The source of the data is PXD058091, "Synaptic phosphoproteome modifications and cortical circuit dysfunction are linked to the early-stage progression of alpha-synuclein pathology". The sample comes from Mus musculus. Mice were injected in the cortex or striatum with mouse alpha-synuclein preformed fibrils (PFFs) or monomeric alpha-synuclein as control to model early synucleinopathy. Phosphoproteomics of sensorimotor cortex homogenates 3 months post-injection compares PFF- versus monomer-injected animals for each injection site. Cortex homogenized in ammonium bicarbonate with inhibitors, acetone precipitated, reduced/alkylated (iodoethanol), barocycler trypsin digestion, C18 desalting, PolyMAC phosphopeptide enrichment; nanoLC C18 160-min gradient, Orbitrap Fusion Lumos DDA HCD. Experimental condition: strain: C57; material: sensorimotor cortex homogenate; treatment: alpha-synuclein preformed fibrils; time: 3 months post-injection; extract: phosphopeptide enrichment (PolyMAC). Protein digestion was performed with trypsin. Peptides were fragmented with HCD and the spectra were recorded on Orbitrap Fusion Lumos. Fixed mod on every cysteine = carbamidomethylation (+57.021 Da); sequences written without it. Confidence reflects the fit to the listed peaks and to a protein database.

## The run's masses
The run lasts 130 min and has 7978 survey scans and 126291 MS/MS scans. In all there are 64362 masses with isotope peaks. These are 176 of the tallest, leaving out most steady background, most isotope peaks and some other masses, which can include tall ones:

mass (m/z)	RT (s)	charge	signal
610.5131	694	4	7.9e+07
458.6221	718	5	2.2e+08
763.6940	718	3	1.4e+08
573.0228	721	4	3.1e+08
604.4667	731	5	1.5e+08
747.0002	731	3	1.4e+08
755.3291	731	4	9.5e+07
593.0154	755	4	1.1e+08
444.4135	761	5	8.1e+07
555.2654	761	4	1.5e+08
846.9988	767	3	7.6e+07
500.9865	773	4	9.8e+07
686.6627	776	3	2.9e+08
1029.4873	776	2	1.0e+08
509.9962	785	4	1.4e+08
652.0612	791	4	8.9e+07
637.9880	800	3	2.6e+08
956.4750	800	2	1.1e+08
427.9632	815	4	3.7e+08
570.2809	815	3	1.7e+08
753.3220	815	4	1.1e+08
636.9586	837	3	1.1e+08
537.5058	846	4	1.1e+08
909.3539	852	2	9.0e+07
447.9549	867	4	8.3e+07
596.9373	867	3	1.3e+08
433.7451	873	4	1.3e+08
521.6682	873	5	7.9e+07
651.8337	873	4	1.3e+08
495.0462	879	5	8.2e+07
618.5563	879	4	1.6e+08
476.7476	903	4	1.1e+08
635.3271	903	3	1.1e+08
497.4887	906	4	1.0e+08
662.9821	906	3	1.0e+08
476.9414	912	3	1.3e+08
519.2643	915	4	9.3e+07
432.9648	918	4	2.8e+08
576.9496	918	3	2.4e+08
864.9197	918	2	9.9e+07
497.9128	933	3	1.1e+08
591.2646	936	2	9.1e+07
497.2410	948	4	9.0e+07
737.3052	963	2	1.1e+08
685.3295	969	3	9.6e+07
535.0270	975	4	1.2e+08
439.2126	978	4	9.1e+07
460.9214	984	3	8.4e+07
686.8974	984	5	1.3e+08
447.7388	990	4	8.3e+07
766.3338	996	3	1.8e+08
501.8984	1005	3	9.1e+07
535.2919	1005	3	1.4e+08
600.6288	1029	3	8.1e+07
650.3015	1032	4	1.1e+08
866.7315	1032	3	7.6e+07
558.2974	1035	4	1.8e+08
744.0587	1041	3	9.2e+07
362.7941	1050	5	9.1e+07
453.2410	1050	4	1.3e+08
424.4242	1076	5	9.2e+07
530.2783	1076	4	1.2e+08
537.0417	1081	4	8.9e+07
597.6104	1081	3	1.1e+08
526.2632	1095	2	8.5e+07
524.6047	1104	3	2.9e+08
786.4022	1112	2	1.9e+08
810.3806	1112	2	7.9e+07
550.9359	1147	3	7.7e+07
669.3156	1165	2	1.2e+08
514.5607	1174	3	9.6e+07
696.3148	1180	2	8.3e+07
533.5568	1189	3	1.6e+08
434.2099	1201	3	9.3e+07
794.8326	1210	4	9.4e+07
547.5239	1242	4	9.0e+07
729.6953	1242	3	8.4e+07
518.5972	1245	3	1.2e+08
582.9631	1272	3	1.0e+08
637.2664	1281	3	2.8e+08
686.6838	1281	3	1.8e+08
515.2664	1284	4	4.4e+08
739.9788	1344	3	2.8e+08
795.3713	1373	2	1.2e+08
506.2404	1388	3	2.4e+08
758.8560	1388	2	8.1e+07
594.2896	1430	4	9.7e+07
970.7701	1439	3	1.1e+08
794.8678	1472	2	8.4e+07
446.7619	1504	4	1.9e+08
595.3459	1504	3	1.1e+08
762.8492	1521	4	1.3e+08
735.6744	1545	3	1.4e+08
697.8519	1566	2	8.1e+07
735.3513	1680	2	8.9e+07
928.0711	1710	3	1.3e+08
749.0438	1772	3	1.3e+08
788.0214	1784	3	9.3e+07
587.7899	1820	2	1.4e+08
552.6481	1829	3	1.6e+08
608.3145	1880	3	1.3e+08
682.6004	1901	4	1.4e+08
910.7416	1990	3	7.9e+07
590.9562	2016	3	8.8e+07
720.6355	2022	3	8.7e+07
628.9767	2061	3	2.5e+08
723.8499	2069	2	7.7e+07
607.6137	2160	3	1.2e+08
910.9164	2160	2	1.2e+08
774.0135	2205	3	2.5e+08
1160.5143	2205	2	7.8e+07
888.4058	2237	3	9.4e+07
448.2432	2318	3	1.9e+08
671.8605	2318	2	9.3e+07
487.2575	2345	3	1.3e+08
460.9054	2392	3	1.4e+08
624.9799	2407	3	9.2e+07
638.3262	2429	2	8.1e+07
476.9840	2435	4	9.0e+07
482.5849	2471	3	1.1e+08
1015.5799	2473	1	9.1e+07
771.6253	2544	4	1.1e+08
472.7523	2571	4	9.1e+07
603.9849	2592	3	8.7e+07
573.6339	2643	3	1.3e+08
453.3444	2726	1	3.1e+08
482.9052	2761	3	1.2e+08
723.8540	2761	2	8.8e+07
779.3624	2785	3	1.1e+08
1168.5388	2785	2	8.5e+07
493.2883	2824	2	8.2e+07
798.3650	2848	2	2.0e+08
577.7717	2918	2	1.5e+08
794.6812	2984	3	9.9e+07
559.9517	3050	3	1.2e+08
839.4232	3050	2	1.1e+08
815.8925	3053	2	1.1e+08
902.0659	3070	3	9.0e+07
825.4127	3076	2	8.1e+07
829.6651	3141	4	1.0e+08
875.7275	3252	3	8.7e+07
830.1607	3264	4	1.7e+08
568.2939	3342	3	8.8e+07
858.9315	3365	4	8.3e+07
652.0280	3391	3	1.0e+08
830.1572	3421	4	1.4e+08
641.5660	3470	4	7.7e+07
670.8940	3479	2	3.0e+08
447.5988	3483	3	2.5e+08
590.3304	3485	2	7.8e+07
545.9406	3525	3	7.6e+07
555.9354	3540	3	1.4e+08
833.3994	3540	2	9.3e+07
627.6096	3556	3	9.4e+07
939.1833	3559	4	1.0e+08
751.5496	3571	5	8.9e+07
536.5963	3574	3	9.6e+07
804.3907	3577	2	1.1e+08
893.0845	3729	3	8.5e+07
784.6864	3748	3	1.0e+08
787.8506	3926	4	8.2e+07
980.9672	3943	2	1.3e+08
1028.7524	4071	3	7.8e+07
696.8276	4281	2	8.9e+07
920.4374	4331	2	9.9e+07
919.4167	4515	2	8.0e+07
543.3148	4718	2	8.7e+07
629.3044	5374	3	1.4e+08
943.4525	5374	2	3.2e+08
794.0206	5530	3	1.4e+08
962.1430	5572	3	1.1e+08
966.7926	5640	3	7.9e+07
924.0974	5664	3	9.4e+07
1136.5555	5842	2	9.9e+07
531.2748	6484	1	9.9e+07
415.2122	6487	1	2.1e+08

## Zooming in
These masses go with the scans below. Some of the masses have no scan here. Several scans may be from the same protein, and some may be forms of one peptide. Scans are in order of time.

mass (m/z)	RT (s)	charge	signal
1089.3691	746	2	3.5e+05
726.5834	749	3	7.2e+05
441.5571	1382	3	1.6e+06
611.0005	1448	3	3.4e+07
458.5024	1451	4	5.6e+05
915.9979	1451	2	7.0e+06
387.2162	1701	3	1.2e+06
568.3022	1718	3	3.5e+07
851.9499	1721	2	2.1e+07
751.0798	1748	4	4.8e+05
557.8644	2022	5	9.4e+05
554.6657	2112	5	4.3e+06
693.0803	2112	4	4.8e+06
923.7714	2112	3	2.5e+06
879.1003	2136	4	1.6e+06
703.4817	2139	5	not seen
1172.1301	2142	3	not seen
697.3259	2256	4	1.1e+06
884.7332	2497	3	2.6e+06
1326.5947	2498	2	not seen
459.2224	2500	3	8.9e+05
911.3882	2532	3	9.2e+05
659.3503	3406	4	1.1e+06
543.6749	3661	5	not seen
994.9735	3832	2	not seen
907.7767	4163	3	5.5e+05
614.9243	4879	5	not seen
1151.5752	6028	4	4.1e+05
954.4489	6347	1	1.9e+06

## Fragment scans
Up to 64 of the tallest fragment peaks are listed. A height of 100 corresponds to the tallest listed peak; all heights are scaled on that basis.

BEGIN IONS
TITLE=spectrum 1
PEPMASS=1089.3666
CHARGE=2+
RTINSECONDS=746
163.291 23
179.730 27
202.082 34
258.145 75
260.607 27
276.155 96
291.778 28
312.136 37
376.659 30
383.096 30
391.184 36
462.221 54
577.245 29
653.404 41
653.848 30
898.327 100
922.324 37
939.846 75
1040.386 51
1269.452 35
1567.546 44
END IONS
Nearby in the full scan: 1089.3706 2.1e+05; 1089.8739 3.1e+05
Peaks accounted for:
  276.155 y2
  391.184 y3
  462.221 y4
  577.245 y5
  922.324 y8
  1567.546 y14
  898.327 y16^2
  202.082 b2
  383.096 b3
  258.145 y2-H2O
  939.846 y17-H3PO4^2
  1040.386 precursor-H3PO4^2
Candidate: SNT[Phospho]PMGDKDDDDDDDADEK - very likely
From: E3 ubiquitin-protein ligase UBR4 (Ubr4, A2AN08)

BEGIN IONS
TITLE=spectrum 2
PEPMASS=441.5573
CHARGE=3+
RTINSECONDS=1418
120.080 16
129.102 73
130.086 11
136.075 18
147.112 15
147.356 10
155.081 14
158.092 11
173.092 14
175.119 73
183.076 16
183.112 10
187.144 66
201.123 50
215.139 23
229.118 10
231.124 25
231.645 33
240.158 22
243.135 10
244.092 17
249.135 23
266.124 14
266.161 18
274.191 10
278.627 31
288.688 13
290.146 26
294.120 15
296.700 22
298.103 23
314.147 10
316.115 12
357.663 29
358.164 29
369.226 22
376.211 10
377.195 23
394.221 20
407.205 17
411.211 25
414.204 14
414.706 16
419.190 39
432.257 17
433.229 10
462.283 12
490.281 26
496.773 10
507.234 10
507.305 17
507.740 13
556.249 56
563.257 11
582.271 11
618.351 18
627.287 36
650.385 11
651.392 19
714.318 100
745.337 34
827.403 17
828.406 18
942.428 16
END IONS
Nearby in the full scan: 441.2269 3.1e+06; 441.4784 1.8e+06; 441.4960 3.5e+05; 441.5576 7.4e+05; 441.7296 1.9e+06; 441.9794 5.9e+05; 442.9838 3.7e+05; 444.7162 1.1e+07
Peaks accounted for: nothing assigned
Candidate: no reliable match
A peptide near this m/z would explain some peaks: KHQLLEADISAHEDR (4+), giving y1 175.119, b2 266.161, y2 290.146, b3 394.221, y3 419.190, b4 507.305, y4 556.249, y5 627.287, y6 714.318, y7 827.403, y8 942.428

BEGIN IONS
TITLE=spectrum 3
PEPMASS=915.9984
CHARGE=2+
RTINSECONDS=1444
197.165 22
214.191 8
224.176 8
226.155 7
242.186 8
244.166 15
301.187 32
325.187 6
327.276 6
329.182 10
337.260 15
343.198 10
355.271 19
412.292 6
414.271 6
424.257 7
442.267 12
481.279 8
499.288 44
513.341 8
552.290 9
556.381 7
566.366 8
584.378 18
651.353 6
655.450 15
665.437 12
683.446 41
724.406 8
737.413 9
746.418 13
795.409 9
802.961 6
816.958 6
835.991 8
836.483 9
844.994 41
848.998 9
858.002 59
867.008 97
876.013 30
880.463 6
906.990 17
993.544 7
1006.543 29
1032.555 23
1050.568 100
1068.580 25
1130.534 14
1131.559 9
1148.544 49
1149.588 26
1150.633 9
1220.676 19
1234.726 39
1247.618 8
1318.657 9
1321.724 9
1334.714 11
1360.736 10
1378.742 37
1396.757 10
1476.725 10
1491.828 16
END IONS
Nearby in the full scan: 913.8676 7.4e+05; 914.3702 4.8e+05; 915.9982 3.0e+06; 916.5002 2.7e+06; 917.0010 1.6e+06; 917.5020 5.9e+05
Peaks accounted for:
  244.166 y2
  301.187 y3
  499.288 y5
  1148.544 y10
  1247.618 y11
  1318.657 y12
  1476.725 y14
  795.409 y15^2
  242.186 b2
  355.271 b3
  412.292 b4
  513.341 b5
  584.378 b6
  683.446 b7
  226.155 y2-H2O
  481.279 y5-H2O
  1050.568 y10-H3PO4
  1130.534 y10-H2O
  1220.676 y12-H3PO4
  1321.724 y13-H3PO4
  1378.742 y14-H3PO4
  1491.828 y15-H3PO4
  746.418 y15-H3PO4^2
  802.961 y16-H3PO4^2
  224.176 b2-H2O
  337.260 b3-H2O
  566.366 b6-H2O
  665.437 b7-H2O
  1234.726 b12-H3PO4
  214.191 a2
  327.276 a3
  556.381 a6
  655.450 a7
  867.008 precursor-H3PO4^2
  906.990 precursor-H2O^2
  325.187 internal VPQ
  329.182 internal GTAV
  343.198 internal IGTA
Candidate: KLIGTAVPQRTS[Phospho]PTGPK - very likely
From: Microtubule-associated protein RP/EB family member 3 (Mapre3, Q6PER3)

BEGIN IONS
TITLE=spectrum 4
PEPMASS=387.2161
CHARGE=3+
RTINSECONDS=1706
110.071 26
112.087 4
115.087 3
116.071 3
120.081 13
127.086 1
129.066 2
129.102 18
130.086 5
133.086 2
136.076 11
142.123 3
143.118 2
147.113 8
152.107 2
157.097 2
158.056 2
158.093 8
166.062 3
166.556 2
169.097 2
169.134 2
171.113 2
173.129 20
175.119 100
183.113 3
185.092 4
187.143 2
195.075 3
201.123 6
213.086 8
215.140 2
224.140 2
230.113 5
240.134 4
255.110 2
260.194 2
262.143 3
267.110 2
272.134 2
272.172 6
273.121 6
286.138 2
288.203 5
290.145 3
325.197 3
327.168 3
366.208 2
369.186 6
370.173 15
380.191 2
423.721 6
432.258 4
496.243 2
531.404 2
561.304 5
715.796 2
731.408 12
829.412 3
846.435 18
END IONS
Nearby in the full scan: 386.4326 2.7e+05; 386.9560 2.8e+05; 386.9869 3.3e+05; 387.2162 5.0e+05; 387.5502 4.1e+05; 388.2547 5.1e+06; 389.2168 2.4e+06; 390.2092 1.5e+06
Peaks accounted for:
  175.119 y1
  432.258 y3
  561.304 y4
  731.408 y6
  366.208 y6^2
  846.435 y7
  423.721 y7^2
  215.140 b2
  158.093 y1-NH3
  829.412 y7-NH3
  187.143 a2
  143.118 internal GL-CO
  171.113 internal GL
  173.129 internal TV-CO
  183.113 internal TV-H2O
  201.123 internal TV
  112.087 immonium R-NH3
Candidate: LTVDGLEKER - very likely
From: Microtubule-associated protein RP/EB family member 3 (Mapre3, Q6PER3)

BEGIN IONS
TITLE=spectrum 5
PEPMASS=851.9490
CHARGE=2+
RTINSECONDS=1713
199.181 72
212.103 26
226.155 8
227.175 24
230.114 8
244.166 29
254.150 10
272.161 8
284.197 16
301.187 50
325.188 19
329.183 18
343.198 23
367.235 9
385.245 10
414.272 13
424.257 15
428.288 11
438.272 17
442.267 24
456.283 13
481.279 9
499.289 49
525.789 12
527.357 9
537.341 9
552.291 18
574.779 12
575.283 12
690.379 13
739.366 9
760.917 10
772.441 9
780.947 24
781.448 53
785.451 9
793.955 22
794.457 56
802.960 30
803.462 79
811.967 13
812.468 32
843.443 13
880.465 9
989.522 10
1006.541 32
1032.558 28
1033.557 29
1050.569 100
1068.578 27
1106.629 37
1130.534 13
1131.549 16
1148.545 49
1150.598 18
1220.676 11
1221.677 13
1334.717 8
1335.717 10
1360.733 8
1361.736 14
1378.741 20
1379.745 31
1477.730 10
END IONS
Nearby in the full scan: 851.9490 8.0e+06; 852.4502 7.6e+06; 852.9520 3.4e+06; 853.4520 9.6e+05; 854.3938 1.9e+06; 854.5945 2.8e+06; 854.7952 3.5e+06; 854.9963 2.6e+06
Against scan 3, this peptide measures about 128.10 Da lighter. The peaks in common include that scan's y2, y3, y5 and y10. Moved by the same mass: scan 3's b3 to 227.175 (b2 here), b4 to 284.197 (b3 here), b5 to 385.245 (b4 here), b6 to 456.283 (b5 here).
Peaks accounted for:
  244.166 y2
  301.187 y3
  499.289 y5
  1148.545 y10
  574.779 y10^2
  227.175 b2
  284.197 b3
  385.245 b4
  456.283 b5
  226.155 y2-H2O
  481.279 y5-H2O
  1050.569 y10-H3PO4
  1130.534 y10-H2O
  525.789 y10-H3PO4^2
  1220.676 y12-H3PO4
  1378.741 y14-H3PO4
  367.235 b4-H2O
  438.272 b5-H2O
  537.341 b6-H2O
  1106.629 b11-H3PO4
  199.181 a2
  428.288 a5
  802.960 precursor-H3PO4^2
  843.443 precursor-NH3^2
  212.103 internal GTA-H2O
  230.114 internal GTA
  254.150 internal IGT-H2O
  272.161 internal IGT
  325.188 internal VPQ
  329.183 internal GTAV
  343.198 internal IGTA
  575.283 y10^2 M+1
  1221.677 y12-H3PO4 M+1
  1379.745 y14-H3PO4 M+1
Candidate: LIGTAVPQRTS[Phospho]PTGPK - very likely; or LIGTAVPQRT[Phospho]SPTGPK - long shot
The doubt is over which residue is modified.
From: Microtubule-associated protein RP/EB family member 3 (Mapre3, Q6PER3)

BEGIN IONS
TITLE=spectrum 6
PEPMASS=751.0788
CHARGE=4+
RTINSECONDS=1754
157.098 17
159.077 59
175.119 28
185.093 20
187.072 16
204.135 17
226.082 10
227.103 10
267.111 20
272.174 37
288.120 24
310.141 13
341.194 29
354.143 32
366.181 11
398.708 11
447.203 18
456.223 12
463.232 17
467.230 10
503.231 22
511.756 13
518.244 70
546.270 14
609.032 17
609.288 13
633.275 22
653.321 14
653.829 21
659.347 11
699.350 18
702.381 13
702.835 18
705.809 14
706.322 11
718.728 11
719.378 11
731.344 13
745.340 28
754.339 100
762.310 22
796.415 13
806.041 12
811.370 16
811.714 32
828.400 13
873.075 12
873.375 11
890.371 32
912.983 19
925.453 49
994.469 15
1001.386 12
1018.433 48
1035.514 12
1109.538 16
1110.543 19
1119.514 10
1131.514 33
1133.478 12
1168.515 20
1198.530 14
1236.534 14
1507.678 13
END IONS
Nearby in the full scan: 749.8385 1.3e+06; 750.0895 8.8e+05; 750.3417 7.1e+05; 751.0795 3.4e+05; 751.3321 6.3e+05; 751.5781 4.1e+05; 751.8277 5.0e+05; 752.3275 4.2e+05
Peaks accounted for:
  204.135 y2
  341.194 y3
  456.223 y4
  699.350 y6
  159.077 b2
  288.120 b3
  1198.530 y11-H3PO4
  705.809 y13-H3PO4^2
  1507.678 y14-H3PO4
  754.339 y14-H3PO4^2
  1119.514 y20-H3PO4^2
  310.141 internal PPD
  447.203 internal PPHD
  546.270 internal PPHDV
Candidate: TGEPSPPHDVLHEPPDTVS[Phospho]DDDKDHGK - toss-up; or TGEPSPPHDVLHEPPDT[Phospho]VSDDDKDHGK - long shot
The doubt is over which residue is modified.
From: RalA-binding protein 1 (Ralbp1, Q62172)

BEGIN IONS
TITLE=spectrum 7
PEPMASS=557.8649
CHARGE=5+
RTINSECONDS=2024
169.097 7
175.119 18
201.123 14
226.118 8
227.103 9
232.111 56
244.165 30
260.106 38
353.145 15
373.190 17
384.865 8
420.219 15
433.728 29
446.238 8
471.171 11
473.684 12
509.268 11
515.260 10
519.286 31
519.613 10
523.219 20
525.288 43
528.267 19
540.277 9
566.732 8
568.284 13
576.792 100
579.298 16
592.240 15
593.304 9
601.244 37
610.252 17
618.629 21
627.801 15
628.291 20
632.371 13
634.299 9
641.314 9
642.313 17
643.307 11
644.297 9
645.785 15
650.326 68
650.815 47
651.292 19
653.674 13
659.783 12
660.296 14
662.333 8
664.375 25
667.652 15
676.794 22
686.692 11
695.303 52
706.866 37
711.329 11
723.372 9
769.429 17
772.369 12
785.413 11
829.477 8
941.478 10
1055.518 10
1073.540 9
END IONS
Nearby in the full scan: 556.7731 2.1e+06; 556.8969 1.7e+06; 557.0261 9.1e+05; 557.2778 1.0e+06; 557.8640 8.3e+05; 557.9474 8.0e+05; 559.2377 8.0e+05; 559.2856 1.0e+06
Peaks accounted for:
  175.119 y1
  420.219 y4
  519.286 y5
  632.371 y6
  769.429 y7
  941.478 y9
  1055.518 y10
  528.267 y10^2
  576.792 y11^2
  384.865 y11^3
  642.313 y12^2
  473.684 b8^2
  523.219 b9^2
  566.732 b10^2
  610.252 b11^2
  659.783 b12^2
  695.303 b13^2
  433.728 y8-H2O^2
  568.284 y11-NH3^2
  601.244 b11-H2O^2
Candidate: TM[Oxidation]HGHDHNVSSVAIMPNGDHIVSASR - near certain
From: Platelet-activating factor acetylhydrolase IB subunit beta (Pafah1b1, P63005)

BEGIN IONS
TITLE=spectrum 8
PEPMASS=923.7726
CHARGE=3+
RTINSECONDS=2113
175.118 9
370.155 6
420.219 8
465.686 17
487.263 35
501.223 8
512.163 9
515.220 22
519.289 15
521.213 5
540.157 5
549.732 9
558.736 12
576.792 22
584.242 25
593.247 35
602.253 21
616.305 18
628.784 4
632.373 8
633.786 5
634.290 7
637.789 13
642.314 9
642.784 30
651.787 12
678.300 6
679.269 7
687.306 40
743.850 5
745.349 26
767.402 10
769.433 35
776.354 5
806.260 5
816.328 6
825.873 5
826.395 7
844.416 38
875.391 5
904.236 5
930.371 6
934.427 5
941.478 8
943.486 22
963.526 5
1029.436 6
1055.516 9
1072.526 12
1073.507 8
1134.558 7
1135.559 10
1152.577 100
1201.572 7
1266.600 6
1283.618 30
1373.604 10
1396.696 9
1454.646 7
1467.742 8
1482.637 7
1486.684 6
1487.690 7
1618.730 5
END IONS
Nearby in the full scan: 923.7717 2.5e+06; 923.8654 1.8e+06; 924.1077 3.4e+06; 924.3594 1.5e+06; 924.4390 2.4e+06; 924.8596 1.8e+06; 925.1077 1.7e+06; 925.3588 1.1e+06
Against scan 7, this peptide measures about 15.99 Da lighter. The peaks in common include that scan's y4, y5, y6, y7, y9, y10, y11^2 and y12^2. Shifted by that mass, divided by the ion's charge: scan 7's b8^2 to 465.686, b9^2 to 515.220, b10^2 to 558.736, b11^2 to 602.253, b12^2 to 651.787.
Peaks accounted for:
  175.118 y1
  420.219 y4
  519.289 y5
  632.373 y6
  769.433 y7
  941.478 y9
  1055.516 y10
  1152.577 y11
  576.792 y11^2
  1283.618 y12
  642.314 y12^2
  1396.696 y13
  1467.742 y14
  370.155 b3
  679.269 b6
  816.328 b7
  930.371 b8
  465.686 b8^2
  1029.436 b9
  515.220 b9^2
  558.736 b10^2
  602.253 b11^2
  651.787 b12^2
  1373.604 b13
  687.306 b13^2
  1486.684 b14
  743.850 b14^2
  1134.558 y11-H2O
  1135.559 y11-NH3
  1266.600 y12-NH3
  549.732 b10-H2O^2
  593.247 b11-H2O^2
  642.784 b12-H2O^2
  678.300 b13-H2O^2
  934.427 b18-H2O^2
  521.213 internal PNGDH
  1487.690 b14 M+1
Candidate: TMHGHDHNVSSVAIMPNGDHIVSASR - near certain
From: Platelet-activating factor acetylhydrolase IB subunit beta (Pafah1b1, P63005)

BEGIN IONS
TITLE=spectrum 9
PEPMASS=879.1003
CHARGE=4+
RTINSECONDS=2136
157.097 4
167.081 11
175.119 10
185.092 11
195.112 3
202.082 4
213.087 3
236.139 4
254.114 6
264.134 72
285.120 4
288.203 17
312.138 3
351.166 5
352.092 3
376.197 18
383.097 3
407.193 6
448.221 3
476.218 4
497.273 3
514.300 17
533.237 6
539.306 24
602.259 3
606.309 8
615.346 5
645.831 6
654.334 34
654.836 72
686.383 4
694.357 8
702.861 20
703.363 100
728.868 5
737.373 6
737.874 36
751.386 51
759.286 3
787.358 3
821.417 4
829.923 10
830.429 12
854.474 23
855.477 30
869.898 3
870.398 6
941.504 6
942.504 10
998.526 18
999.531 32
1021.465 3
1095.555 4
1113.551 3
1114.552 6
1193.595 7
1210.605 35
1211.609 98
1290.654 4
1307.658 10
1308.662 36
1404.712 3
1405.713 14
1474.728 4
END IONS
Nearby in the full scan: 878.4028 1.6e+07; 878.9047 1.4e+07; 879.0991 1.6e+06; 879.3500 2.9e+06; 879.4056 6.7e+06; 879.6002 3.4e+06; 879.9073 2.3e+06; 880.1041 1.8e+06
Peaks accounted for:
  175.119 y1
  288.203 y2
  539.306 y5
  654.334 y6
  751.386 y7
  376.197 y7^2
  1095.555 y11
  202.082 b2
  383.097 b3
  285.120 b3-H3PO4
Candidate: SNT[Phospho]PMGDKDDDDDDDADEKMQSSGIPDGGHIR - very likely
From: E3 ubiquitin-protein ligase UBR4 (Ubr4, A2AN08)

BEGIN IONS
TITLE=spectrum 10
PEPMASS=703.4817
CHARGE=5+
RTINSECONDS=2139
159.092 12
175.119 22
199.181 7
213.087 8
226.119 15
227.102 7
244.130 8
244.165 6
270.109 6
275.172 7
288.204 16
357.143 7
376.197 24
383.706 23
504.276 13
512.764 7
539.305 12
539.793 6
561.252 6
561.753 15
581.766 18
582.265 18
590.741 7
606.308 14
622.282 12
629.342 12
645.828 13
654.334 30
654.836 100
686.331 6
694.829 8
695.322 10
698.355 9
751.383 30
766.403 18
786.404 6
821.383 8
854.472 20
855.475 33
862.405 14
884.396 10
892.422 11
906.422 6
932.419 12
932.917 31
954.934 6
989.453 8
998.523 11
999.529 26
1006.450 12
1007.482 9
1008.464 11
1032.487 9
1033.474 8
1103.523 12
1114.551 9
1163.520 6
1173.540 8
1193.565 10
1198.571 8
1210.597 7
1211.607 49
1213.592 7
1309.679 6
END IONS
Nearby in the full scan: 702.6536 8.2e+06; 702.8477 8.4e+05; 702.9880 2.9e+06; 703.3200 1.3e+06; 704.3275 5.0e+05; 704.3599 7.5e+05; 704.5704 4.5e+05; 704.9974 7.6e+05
Peaks accounted for:
  175.119 y1
  288.204 y2
  539.305 y5
  654.334 y6
  751.383 y7
  376.197 y7^2
Candidate: SNT[Phospho]PMGDKDDDDDDDADEKMQSSGIPDGGHIR - long shot; or S[Phospho]NTPMGDKDDDDDDDADEKMQSSGIPDGGHIR - long shot; or SNTPMGDKDDDDDDDADEKMQSS[Phospho]GIPDGGHIR - long shot; or SNTPMGDKDDDDDDDADEKMQS[Phospho]SGIPDGGHIR - long shot
The doubt is over which residue is modified.
From: E3 ubiquitin-protein ligase UBR4 (Ubr4, A2AN08), if the peptide is right

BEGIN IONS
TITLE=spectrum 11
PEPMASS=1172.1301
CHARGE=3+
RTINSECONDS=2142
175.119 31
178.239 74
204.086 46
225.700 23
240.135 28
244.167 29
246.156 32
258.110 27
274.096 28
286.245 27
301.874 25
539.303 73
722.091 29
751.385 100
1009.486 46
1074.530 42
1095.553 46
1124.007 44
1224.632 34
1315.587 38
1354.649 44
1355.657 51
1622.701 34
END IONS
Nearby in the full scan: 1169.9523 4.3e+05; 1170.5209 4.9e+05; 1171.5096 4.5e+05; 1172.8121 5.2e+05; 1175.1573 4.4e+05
Peaks accounted for:
  175.119 y1
  539.303 y5
  751.385 y7
  1095.553 y11
  1354.649 y13
  1355.657 y13 M+1
Candidate: SNT[Phospho]PMGDKDDDDDDDADEKMQSSGIPDGGHIR at M+1 - toss-up; or S[Phospho]NTPMGDKDDDDDDDADEKMQSSGIPDGGHIR at M+1 - long shot
The doubt is over which residue is modified.
From: E3 ubiquitin-protein ligase UBR4 (Ubr4, A2AN08), if the peptide is right

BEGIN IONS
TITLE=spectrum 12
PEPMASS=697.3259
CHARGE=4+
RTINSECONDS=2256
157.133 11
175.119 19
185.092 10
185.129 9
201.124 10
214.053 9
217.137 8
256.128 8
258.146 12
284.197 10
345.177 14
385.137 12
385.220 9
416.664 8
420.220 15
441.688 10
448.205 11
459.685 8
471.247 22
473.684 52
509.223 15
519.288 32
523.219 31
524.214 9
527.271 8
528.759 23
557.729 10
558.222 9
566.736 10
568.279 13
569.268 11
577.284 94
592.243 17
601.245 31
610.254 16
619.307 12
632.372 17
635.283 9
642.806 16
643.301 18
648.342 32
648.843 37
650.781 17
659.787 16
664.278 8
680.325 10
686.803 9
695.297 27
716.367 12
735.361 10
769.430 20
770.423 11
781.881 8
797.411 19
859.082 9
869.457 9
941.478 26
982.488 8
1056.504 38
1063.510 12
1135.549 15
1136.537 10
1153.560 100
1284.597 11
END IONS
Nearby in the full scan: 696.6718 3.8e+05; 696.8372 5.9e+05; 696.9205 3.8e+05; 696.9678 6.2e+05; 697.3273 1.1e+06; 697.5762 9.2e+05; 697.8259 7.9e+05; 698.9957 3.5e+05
Against scan 7, the neutral mass is about 0.99 Da heavier. The peaks in common include that scan's b12^2, b13^2, y1, y4, y5, y6, y7 and y9. Shifted by that mass, divided by the ion's charge: scan 7's y10 to 1056.504, y10^2 to 528.759, y11^2 to 577.284, y12^2 to 642.806.
Peaks accounted for:
  175.119 y1
  420.220 y4
  519.288 y5
  632.372 y6
  769.430 y7
  385.220 y7^2
  941.478 y9
  471.247 y9^2
  1056.504 y10
  528.759 y10^2
  1153.560 y11
  577.284 y11^2
  1284.597 y12
  642.806 y12^2
  416.664 b7^2
  473.684 b8^2
  523.219 b9^2
  566.736 b10^2
  610.254 b11^2
  659.787 b12^2
  695.297 b13^2
  1135.549 y11-H2O
  1136.537 y11-NH3
  568.279 y11-H2O^2
  185.092 b2-CH4SO
  557.729 b10-H2O^2
  558.222 b10-NH3^2
  601.245 b11-H2O^2
  650.781 b12-H2O^2
  157.133 internal AI-CO
  185.129 internal AI
  258.146 internal SVA
  284.197 internal VAI
  345.177 internal SSVA
  385.137 internal PN[Deamidated]GD
  635.283 internal PN[Deamidated]GDHI
Candidate: TM[Oxidation]HGHDHNVSSVAIMPN[Deamidated]GDHIVSASR - near certain
From: Platelet-activating factor acetylhydrolase IB subunit beta (Pafah1b1, P63005)

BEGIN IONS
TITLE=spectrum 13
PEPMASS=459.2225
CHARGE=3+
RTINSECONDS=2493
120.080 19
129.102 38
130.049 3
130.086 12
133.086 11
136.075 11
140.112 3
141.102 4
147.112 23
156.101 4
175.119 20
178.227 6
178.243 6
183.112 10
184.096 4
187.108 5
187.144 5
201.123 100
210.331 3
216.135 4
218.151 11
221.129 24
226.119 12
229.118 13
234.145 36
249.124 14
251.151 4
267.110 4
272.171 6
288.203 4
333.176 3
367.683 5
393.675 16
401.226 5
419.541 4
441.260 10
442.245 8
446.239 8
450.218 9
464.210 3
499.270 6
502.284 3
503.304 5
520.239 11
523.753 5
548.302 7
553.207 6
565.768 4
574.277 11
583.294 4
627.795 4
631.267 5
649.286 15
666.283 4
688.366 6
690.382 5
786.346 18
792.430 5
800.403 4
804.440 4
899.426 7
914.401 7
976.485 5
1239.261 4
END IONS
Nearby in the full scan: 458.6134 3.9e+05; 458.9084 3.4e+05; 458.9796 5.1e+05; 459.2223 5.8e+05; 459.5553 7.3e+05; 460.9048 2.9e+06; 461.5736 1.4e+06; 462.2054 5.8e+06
Peaks accounted for:
  147.112 y1
  234.145 y2
  520.239 y5
  649.286 y6
  786.346 y7
  393.675 y7^2
  899.426 y8
  450.218 y8^2
  523.753 y9^2
  574.277 y10^2
  229.118 b2
  129.102 y1-H2O
  130.086 y1-NH3
  216.135 y2-H2O
  631.267 y6-H2O
  565.768 y10-NH3^2
  201.123 a2
  221.129 internal TF-CO
  249.124 internal TF
  251.151 internal LH
  267.110 internal HE
  499.270 internal TFLH
  120.080 immonium F
Candidate: DLTFLHEGNDSK - near certain
From: Rap guanine nucleotide exchange factor 2 (Rapgef2, Q8CHG7)

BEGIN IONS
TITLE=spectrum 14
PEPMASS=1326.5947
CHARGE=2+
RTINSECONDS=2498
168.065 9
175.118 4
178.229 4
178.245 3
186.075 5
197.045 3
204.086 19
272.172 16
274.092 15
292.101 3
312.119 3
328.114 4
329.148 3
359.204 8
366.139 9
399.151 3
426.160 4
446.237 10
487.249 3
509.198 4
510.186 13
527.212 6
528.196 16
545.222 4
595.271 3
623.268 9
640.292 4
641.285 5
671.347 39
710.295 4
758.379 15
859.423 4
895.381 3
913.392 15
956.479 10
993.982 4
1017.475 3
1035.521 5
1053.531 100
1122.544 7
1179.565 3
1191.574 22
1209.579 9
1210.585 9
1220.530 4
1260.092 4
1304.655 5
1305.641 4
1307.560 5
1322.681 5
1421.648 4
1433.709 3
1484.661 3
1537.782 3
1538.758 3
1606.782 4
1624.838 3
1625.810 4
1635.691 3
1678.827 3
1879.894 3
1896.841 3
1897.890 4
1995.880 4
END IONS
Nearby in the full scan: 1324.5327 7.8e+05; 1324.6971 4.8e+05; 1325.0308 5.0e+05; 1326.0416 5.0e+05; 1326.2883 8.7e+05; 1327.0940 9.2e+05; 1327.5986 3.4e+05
Peaks accounted for:
  175.118 y1
  272.172 y2
  359.204 y3
  446.237 y4
  671.347 y6
  758.379 y7
  859.423 y8
  956.479 y9
  1053.531 y10
  1220.530 y11
  1307.560 y12
  329.148 b3
  545.222 b5
  1035.521 y10-H2O
  1122.544 y11-H3PO4
  1209.579 y12-H3PO4
  1322.681 y13-H3PO4
  312.119 b3-NH3
  426.160 b4-H2O
  527.212 b5-H2O
  528.196 b5-NH3
  640.292 b6-H2O
  913.392 b9-NH3
  1210.585 y12-H3PO4 M+1
Candidate: QAEDTISNASSQLSS[Phospho]PPTSPQSSPR - near certain
From: Rap guanine nucleotide exchange factor 2 (Rapgef2, Q8CHG7)

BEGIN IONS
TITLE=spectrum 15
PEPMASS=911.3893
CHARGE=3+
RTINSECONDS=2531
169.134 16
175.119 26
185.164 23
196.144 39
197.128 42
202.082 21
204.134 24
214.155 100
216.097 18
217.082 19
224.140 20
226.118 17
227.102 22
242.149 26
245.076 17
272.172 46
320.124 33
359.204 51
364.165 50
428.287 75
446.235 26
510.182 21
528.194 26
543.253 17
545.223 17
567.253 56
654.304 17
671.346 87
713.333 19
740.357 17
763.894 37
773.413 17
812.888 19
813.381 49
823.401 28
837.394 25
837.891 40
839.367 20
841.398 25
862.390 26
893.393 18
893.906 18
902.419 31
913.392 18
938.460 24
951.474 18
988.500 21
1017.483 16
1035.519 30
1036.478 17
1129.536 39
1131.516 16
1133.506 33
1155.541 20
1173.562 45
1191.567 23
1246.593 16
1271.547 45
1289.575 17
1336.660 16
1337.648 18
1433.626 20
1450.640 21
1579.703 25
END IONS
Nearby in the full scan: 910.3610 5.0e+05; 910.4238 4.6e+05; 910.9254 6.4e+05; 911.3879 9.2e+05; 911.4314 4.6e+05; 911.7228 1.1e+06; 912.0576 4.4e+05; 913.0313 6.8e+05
Peaks accounted for:
  175.119 y1
  272.172 y2
  359.204 y3
  446.235 y4
  671.346 y6
  1133.506 y10
  567.253 y10^2
  545.223 b5
  938.460 y9-H3PO4
  1035.519 y10-H3PO4
  528.194 b5-NH3
  913.392 b9-NH3
Candidate: QAEDTISNASSQLSS[Phospho]PPTS[Phospho]PQSSPR - toss-up; or QAEDTISNASSQLS[Phospho]SPPTS[Phospho]PQSSPR - long shot
The doubt is over which residue is modified.
From: Rap guanine nucleotide exchange factor 2 (Rapgef2, Q8CHG7), if the peptide is right

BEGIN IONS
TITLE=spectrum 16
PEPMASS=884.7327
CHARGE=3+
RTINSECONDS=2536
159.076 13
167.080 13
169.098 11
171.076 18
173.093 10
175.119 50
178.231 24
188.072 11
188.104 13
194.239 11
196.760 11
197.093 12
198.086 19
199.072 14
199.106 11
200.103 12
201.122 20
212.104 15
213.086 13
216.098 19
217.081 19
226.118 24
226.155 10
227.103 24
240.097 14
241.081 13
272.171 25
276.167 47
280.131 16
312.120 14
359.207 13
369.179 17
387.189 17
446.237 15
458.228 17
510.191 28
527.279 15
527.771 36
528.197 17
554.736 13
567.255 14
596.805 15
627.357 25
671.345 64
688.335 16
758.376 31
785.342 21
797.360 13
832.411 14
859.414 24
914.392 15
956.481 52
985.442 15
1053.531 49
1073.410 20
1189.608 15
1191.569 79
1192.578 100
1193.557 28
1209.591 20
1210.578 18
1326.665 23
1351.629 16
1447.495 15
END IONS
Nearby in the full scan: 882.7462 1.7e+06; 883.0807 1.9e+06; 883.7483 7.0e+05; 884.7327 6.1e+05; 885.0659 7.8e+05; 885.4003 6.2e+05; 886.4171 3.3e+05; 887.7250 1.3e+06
Same neutral mass as scan 14, in a different charge state. Recurring here: scan 14's y2, y3, y4, y6, y7, y8, y9 and y10.
Peaks accounted for:
  175.119 y1
  272.171 y2
  359.207 y3
  446.237 y4
  671.345 y6
  758.376 y7
  859.414 y8
  956.481 y9
  1053.531 y10
  527.279 y10^2
  200.103 b2
  1209.591 y12-H3PO4
  312.120 b3-NH3
  528.197 b5-NH3
Candidate: QAEDTISNASSQLSS[Phospho]PPTSPQSSPR - toss-up; or QAEDTISNASSQLS[Phospho]SPPTSPQSSPR - long shot; or QAEDTIS[Phospho]NASSQLSSPPTSPQSSPR - long shot
The doubt is over which residue is modified.
From: Rap guanine nucleotide exchange factor 2 (Rapgef2, Q8CHG7)

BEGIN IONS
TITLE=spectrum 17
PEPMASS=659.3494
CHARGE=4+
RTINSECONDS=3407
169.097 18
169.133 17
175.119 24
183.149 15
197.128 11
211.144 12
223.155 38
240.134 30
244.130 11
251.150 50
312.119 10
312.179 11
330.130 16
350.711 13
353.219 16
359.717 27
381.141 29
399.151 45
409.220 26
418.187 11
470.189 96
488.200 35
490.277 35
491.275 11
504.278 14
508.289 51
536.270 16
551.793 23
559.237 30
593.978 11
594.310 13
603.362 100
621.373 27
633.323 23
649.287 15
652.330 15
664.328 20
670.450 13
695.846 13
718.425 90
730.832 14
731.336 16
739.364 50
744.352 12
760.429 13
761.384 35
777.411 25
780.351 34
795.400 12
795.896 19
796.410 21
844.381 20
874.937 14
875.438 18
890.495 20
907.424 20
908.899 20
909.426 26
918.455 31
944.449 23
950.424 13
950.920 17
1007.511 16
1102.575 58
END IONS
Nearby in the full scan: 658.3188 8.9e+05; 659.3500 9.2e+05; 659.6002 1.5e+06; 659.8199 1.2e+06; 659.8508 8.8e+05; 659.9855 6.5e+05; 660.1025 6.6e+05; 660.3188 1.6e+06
Peaks accounted for:
  175.119 y1
  312.179 y2
  536.270 y4
  664.328 y5
  777.411 y6
  890.495 y7
  1102.575 y9
  551.793 y9^2
  652.330 y11^2
  695.846 y12^2
  739.364 y13^2
  795.896 y14^2
  874.937 y16^2
  918.455 y17^2
  251.150 b2
  490.277 b5
  603.362 b6
  350.711 b7^2
  1007.511 y19-H2O^2
  223.155 a2
  240.134 internal PAA
  244.130 internal VSG
  353.219 internal IPAA
  875.438 y16^2 M+1
Candidate: HIPAALPVSGTLSSSNPDLLQSHHR - near certain
From: Rap guanine nucleotide exchange factor 2 (Rapgef2, Q8CHG7)

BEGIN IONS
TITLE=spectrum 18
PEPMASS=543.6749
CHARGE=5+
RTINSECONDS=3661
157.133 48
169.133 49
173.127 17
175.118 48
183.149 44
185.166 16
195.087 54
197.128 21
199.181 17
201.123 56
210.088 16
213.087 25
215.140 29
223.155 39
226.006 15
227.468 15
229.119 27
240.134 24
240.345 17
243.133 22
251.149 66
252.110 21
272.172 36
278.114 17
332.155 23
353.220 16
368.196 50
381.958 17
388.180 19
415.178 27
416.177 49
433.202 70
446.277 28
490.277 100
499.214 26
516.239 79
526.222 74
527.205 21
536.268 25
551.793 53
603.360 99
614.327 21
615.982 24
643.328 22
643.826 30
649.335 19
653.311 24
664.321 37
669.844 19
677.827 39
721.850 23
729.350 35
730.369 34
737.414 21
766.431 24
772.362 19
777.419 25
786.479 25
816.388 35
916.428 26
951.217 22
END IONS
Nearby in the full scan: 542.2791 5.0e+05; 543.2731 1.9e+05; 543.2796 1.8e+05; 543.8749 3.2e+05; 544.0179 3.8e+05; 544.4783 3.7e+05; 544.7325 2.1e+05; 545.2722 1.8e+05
Compared with scan 17, the neutral mass is about 79.97 Da heavier. Shared peaks include that scan's b2, b5, b6, y1, y4, y5, y6 and y9^2.
Peaks accounted for:
  175.118 y1
  536.268 y4
  664.321 y5
  777.419 y6
  551.793 y9^2
  368.196 y9^3
  251.149 b2
  490.277 b5
  603.360 b6
  643.328 y11-H2O^2
  643.826 y11-NH3^2
  223.155 a2
  240.134 internal PAA
  353.220 internal IPAA
Candidate: HIPAALPVS[Phospho]GTLSSSNPDLLQSHHR - toss-up; or HIPAALPVSGT[Phospho]LSSSNPDLLQSHHR - long shot; or HIPAALPVSGTLS[Phospho]SSNPDLLQSHHR - long shot
The doubt is over which residue is modified.
From: Rap guanine nucleotide exchange factor 2 (Rapgef2, Q8CHG7), if the peptide is right

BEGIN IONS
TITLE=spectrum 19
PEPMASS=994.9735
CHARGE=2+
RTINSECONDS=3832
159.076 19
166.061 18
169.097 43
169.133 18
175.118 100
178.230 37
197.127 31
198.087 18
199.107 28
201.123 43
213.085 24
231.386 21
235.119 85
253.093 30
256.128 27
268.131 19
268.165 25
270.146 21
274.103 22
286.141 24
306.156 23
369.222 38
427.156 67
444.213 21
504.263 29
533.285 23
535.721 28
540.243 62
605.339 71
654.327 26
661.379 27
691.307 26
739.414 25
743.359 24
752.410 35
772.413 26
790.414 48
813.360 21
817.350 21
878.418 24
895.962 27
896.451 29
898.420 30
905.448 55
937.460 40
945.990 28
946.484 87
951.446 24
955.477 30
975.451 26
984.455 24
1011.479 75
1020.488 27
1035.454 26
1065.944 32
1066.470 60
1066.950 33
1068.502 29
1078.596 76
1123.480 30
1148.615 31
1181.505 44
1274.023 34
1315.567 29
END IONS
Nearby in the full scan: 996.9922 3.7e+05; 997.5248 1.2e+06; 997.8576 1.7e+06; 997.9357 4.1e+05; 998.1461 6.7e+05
Peaks accounted for:
  175.118 y1
  605.339 y5
  752.410 y6
  1078.596 y9
  199.107 b2
  286.141 b3
  268.131 b3-H2O
  813.360 b8-H3PO4
  945.990 precursor-H3PO4^2
  268.165 internal PGL
Candidate: TPSSEEIS[Phospho]PTKFPGLYR - likely; or TPSS[Phospho]EEISPTKFPGLYR - long shot; or TPS[Phospho]SEEISPTKFPGLYR - long shot
The doubt is over which residue is modified.
From: RalA-binding protein 1 (Ralbp1, Q62172)

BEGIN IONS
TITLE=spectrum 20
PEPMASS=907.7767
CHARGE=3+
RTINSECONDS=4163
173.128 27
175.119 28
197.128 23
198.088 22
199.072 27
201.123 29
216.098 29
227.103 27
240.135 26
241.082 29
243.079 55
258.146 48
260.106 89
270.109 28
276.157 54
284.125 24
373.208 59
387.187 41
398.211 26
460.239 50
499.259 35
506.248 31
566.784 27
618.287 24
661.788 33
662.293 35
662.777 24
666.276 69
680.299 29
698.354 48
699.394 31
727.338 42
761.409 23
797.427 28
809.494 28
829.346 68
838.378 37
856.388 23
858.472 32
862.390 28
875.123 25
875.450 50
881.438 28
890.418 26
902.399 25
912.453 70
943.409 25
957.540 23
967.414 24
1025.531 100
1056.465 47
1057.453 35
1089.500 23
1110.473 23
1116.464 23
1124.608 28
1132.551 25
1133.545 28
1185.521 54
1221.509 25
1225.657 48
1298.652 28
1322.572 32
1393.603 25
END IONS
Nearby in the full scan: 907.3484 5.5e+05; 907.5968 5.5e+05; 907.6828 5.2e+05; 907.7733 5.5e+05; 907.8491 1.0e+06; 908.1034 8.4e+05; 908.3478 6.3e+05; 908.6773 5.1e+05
Peaks accounted for:
  398.211 y4
  499.259 y5
  698.354 y7
  797.427 y8
  912.453 y9
  1025.531 y10
  1124.608 y11
  1225.657 y12
  1089.500 y22^2
  862.390 b7-H2O
Candidate: WRSLGS[Phospho]LSQGSANATVLDVAQTGGHK at M+1 - long shot; or WRS[Phospho]LGSLSQGSANATVLDVAQTGGHK at M+1 - long shot; or WRSLGSLSQGS[Phospho]ANATVLDVAQTGGHK at M+1 - long shot; or WRSLGSLS[Phospho]QGSANATVLDVAQTGGHK at M+1 - long shot
The doubt is over which residue is modified.
From: Rap guanine nucleotide exchange factor 2 (Rapgef2, Q8CHG7)

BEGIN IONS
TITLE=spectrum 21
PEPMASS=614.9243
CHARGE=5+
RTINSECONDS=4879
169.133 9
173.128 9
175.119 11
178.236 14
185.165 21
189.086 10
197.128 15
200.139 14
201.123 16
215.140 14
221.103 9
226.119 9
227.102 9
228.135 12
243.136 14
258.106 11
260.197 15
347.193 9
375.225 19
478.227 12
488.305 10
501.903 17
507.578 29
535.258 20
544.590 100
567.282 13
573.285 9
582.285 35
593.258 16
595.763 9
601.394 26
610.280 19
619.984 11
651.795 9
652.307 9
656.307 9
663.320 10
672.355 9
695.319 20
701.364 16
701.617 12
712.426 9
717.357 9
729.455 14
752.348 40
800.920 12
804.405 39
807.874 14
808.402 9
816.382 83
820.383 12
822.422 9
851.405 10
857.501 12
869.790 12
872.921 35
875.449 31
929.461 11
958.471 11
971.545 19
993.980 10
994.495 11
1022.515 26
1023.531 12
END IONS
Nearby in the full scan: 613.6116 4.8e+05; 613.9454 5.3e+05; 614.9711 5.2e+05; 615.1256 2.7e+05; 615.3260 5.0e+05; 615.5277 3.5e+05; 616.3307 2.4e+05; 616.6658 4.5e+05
Peaks accounted for:
  260.197 y2
  375.225 y3
  488.305 y4
  601.394 y5
  729.455 y6
  857.501 y7
  971.545 y8
  478.227 b14^3
  752.348 b15^2
  501.903 b15^3
  816.382 b16^2
  544.590 b16^3
  872.921 b17^2
  582.285 b17^3
  929.461 b18^2
  619.984 b18^3
  993.980 b19^2
  712.426 y6-NH3
  226.119 b2-NH3
  807.874 b16-NH3^2
  200.139 internal LN-CO
  215.140 internal LE-CO
  228.135 internal LN
  243.136 internal LE
  258.106 internal ADA
Candidate: KNPPSARN[Deamidated]GGHEADAQILELNQQLLDLK - likely; or KN[Deamidated]PPSARNGGHEADAQILELNQQLLDLK - long shot
The doubt is over which residue is modified.
From: Microtubule-associated protein RP/EB family member 3 (Mapre3, Q6PER3)

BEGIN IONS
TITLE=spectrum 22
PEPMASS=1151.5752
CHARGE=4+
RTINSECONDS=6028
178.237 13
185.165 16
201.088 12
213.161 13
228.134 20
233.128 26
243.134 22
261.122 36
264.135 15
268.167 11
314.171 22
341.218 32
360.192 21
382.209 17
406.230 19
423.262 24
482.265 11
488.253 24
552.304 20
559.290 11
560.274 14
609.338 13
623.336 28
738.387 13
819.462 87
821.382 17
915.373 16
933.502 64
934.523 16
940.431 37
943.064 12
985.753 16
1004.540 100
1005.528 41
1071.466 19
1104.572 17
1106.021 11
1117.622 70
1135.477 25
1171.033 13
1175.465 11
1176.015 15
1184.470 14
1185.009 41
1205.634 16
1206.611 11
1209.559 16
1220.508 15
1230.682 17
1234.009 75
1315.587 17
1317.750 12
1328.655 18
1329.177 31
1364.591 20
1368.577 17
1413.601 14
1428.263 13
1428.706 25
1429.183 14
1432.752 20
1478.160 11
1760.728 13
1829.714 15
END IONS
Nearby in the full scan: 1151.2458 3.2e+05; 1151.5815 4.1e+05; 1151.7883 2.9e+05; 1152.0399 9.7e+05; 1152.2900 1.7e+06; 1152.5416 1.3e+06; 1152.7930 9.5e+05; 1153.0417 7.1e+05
Peaks accounted for: nothing assigned
Candidate: none found

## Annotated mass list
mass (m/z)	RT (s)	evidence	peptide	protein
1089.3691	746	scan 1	SNT[Phospho]PMGDKDDDDDDDADEK	Ubr4
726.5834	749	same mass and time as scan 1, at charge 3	SNT[Phospho]PMGDKDDDDDDDADEK	Ubr4
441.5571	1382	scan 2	not assigned	-
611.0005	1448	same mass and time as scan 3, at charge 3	KLIGTAVPQRTS[Phospho]PTGPK	Mapre3
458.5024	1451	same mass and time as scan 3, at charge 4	KLIGTAVPQRTS[Phospho]PTGPK	Mapre3
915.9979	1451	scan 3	KLIGTAVPQRTS[Phospho]PTGPK	Mapre3
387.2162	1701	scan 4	LTVDGLEKER	Mapre3
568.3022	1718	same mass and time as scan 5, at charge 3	LIGTAVPQRTS[Phospho]PTGPK (site uncertain)	Mapre3
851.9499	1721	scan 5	LIGTAVPQRTS[Phospho]PTGPK (site uncertain)	Mapre3
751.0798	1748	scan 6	TGEPSPPHDVLHEPPDTVS[Phospho]DDDKDHGK (site uncertain)	Ralbp1
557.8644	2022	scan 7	TM[Oxidation]HGHDHNVSSVAIMPNGDHIVSASR	Pafah1b1
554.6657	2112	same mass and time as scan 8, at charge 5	TMHGHDHNVSSVAIMPNGDHIVSASR	Pafah1b1
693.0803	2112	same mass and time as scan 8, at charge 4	TMHGHDHNVSSVAIMPNGDHIVSASR	Pafah1b1
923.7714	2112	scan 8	TMHGHDHNVSSVAIMPNGDHIVSASR	Pafah1b1
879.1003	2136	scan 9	SNT[Phospho]PMGDKDDDDDDDADEKMQSSGIPDGGHIR	Ubr4
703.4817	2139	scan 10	SNT[Phospho]PMGDKDDDDDDDADEKMQSSGIPDGGHIR (only a guess)	Ubr4, if the peptide is right
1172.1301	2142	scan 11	SNT[Phospho]PMGDKDDDDDDDADEKMQSSGIPDGGHIR at M+1 (only a guess)	Ubr4, if the peptide is right
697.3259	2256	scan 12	TM[Oxidation]HGHDHNVSSVAIMPN[Deamidated]GDHIVSASR	Pafah1b1
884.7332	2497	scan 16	QAEDTISNASSQLSS[Phospho]PPTSPQSSPR (site uncertain)	Rapgef2
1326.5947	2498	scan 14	QAEDTISNASSQLSS[Phospho]PPTSPQSSPR	Rapgef2
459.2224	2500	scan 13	DLTFLHEGNDSK	Rapgef2
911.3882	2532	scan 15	QAEDTISNASSQLSS[Phospho]PPTS[Phospho]PQSSPR (only a guess)	Rapgef2, if the peptide is right
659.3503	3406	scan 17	HIPAALPVSGTLSSSNPDLLQSHHR	Rapgef2
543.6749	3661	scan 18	HIPAALPVS[Phospho]GTLSSSNPDLLQSHHR (uncertain)	Rapgef2, if the peptide is right
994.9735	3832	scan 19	TPSSEEIS[Phospho]PTKFPGLYR (site uncertain)	Ralbp1
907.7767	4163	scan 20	WRSLGS[Phospho]LSQGSANATVLDVAQTGGHK at M+1 (site uncertain)	Rapgef2
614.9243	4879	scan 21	KNPPSARN[Deamidated]GGHEADAQILELNQQLLDLK (site uncertain)	Mapre3
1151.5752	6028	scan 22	not assigned	-
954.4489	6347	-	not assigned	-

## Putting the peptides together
- Scans 1 and 9: 2 peptides of E3 ubiquitin-protein ligase UBR4 (Ubr4, A2AN08). These scans cover residues 2719-2750 of its 5180 residues. Scans 10 and 11 may belong here too.
- Scans 3, 4, 5 and 21: 4 peptides of Microtubule-associated protein RP/EB family member 3 (Mapre3, Q6PER3). These scans cover residues 151-167 and 186-223 of its 281 residues.
- Scans 6 and 19: 2 peptides of RalA-binding protein 1 (Ralbp1, Q62172). These scans cover residues 27-70 of its 648 residues.
- Scans 13, 14, 16, 17 and 20: 4 peptides of Rap guanine nucleotide exchange factor 2 (Rapgef2, Q8CHG7). These scans cover residues 571-595, 876-887, 928-953 and 1101-1125 of its 1496 residues. Scans 15 and 18 may belong here too.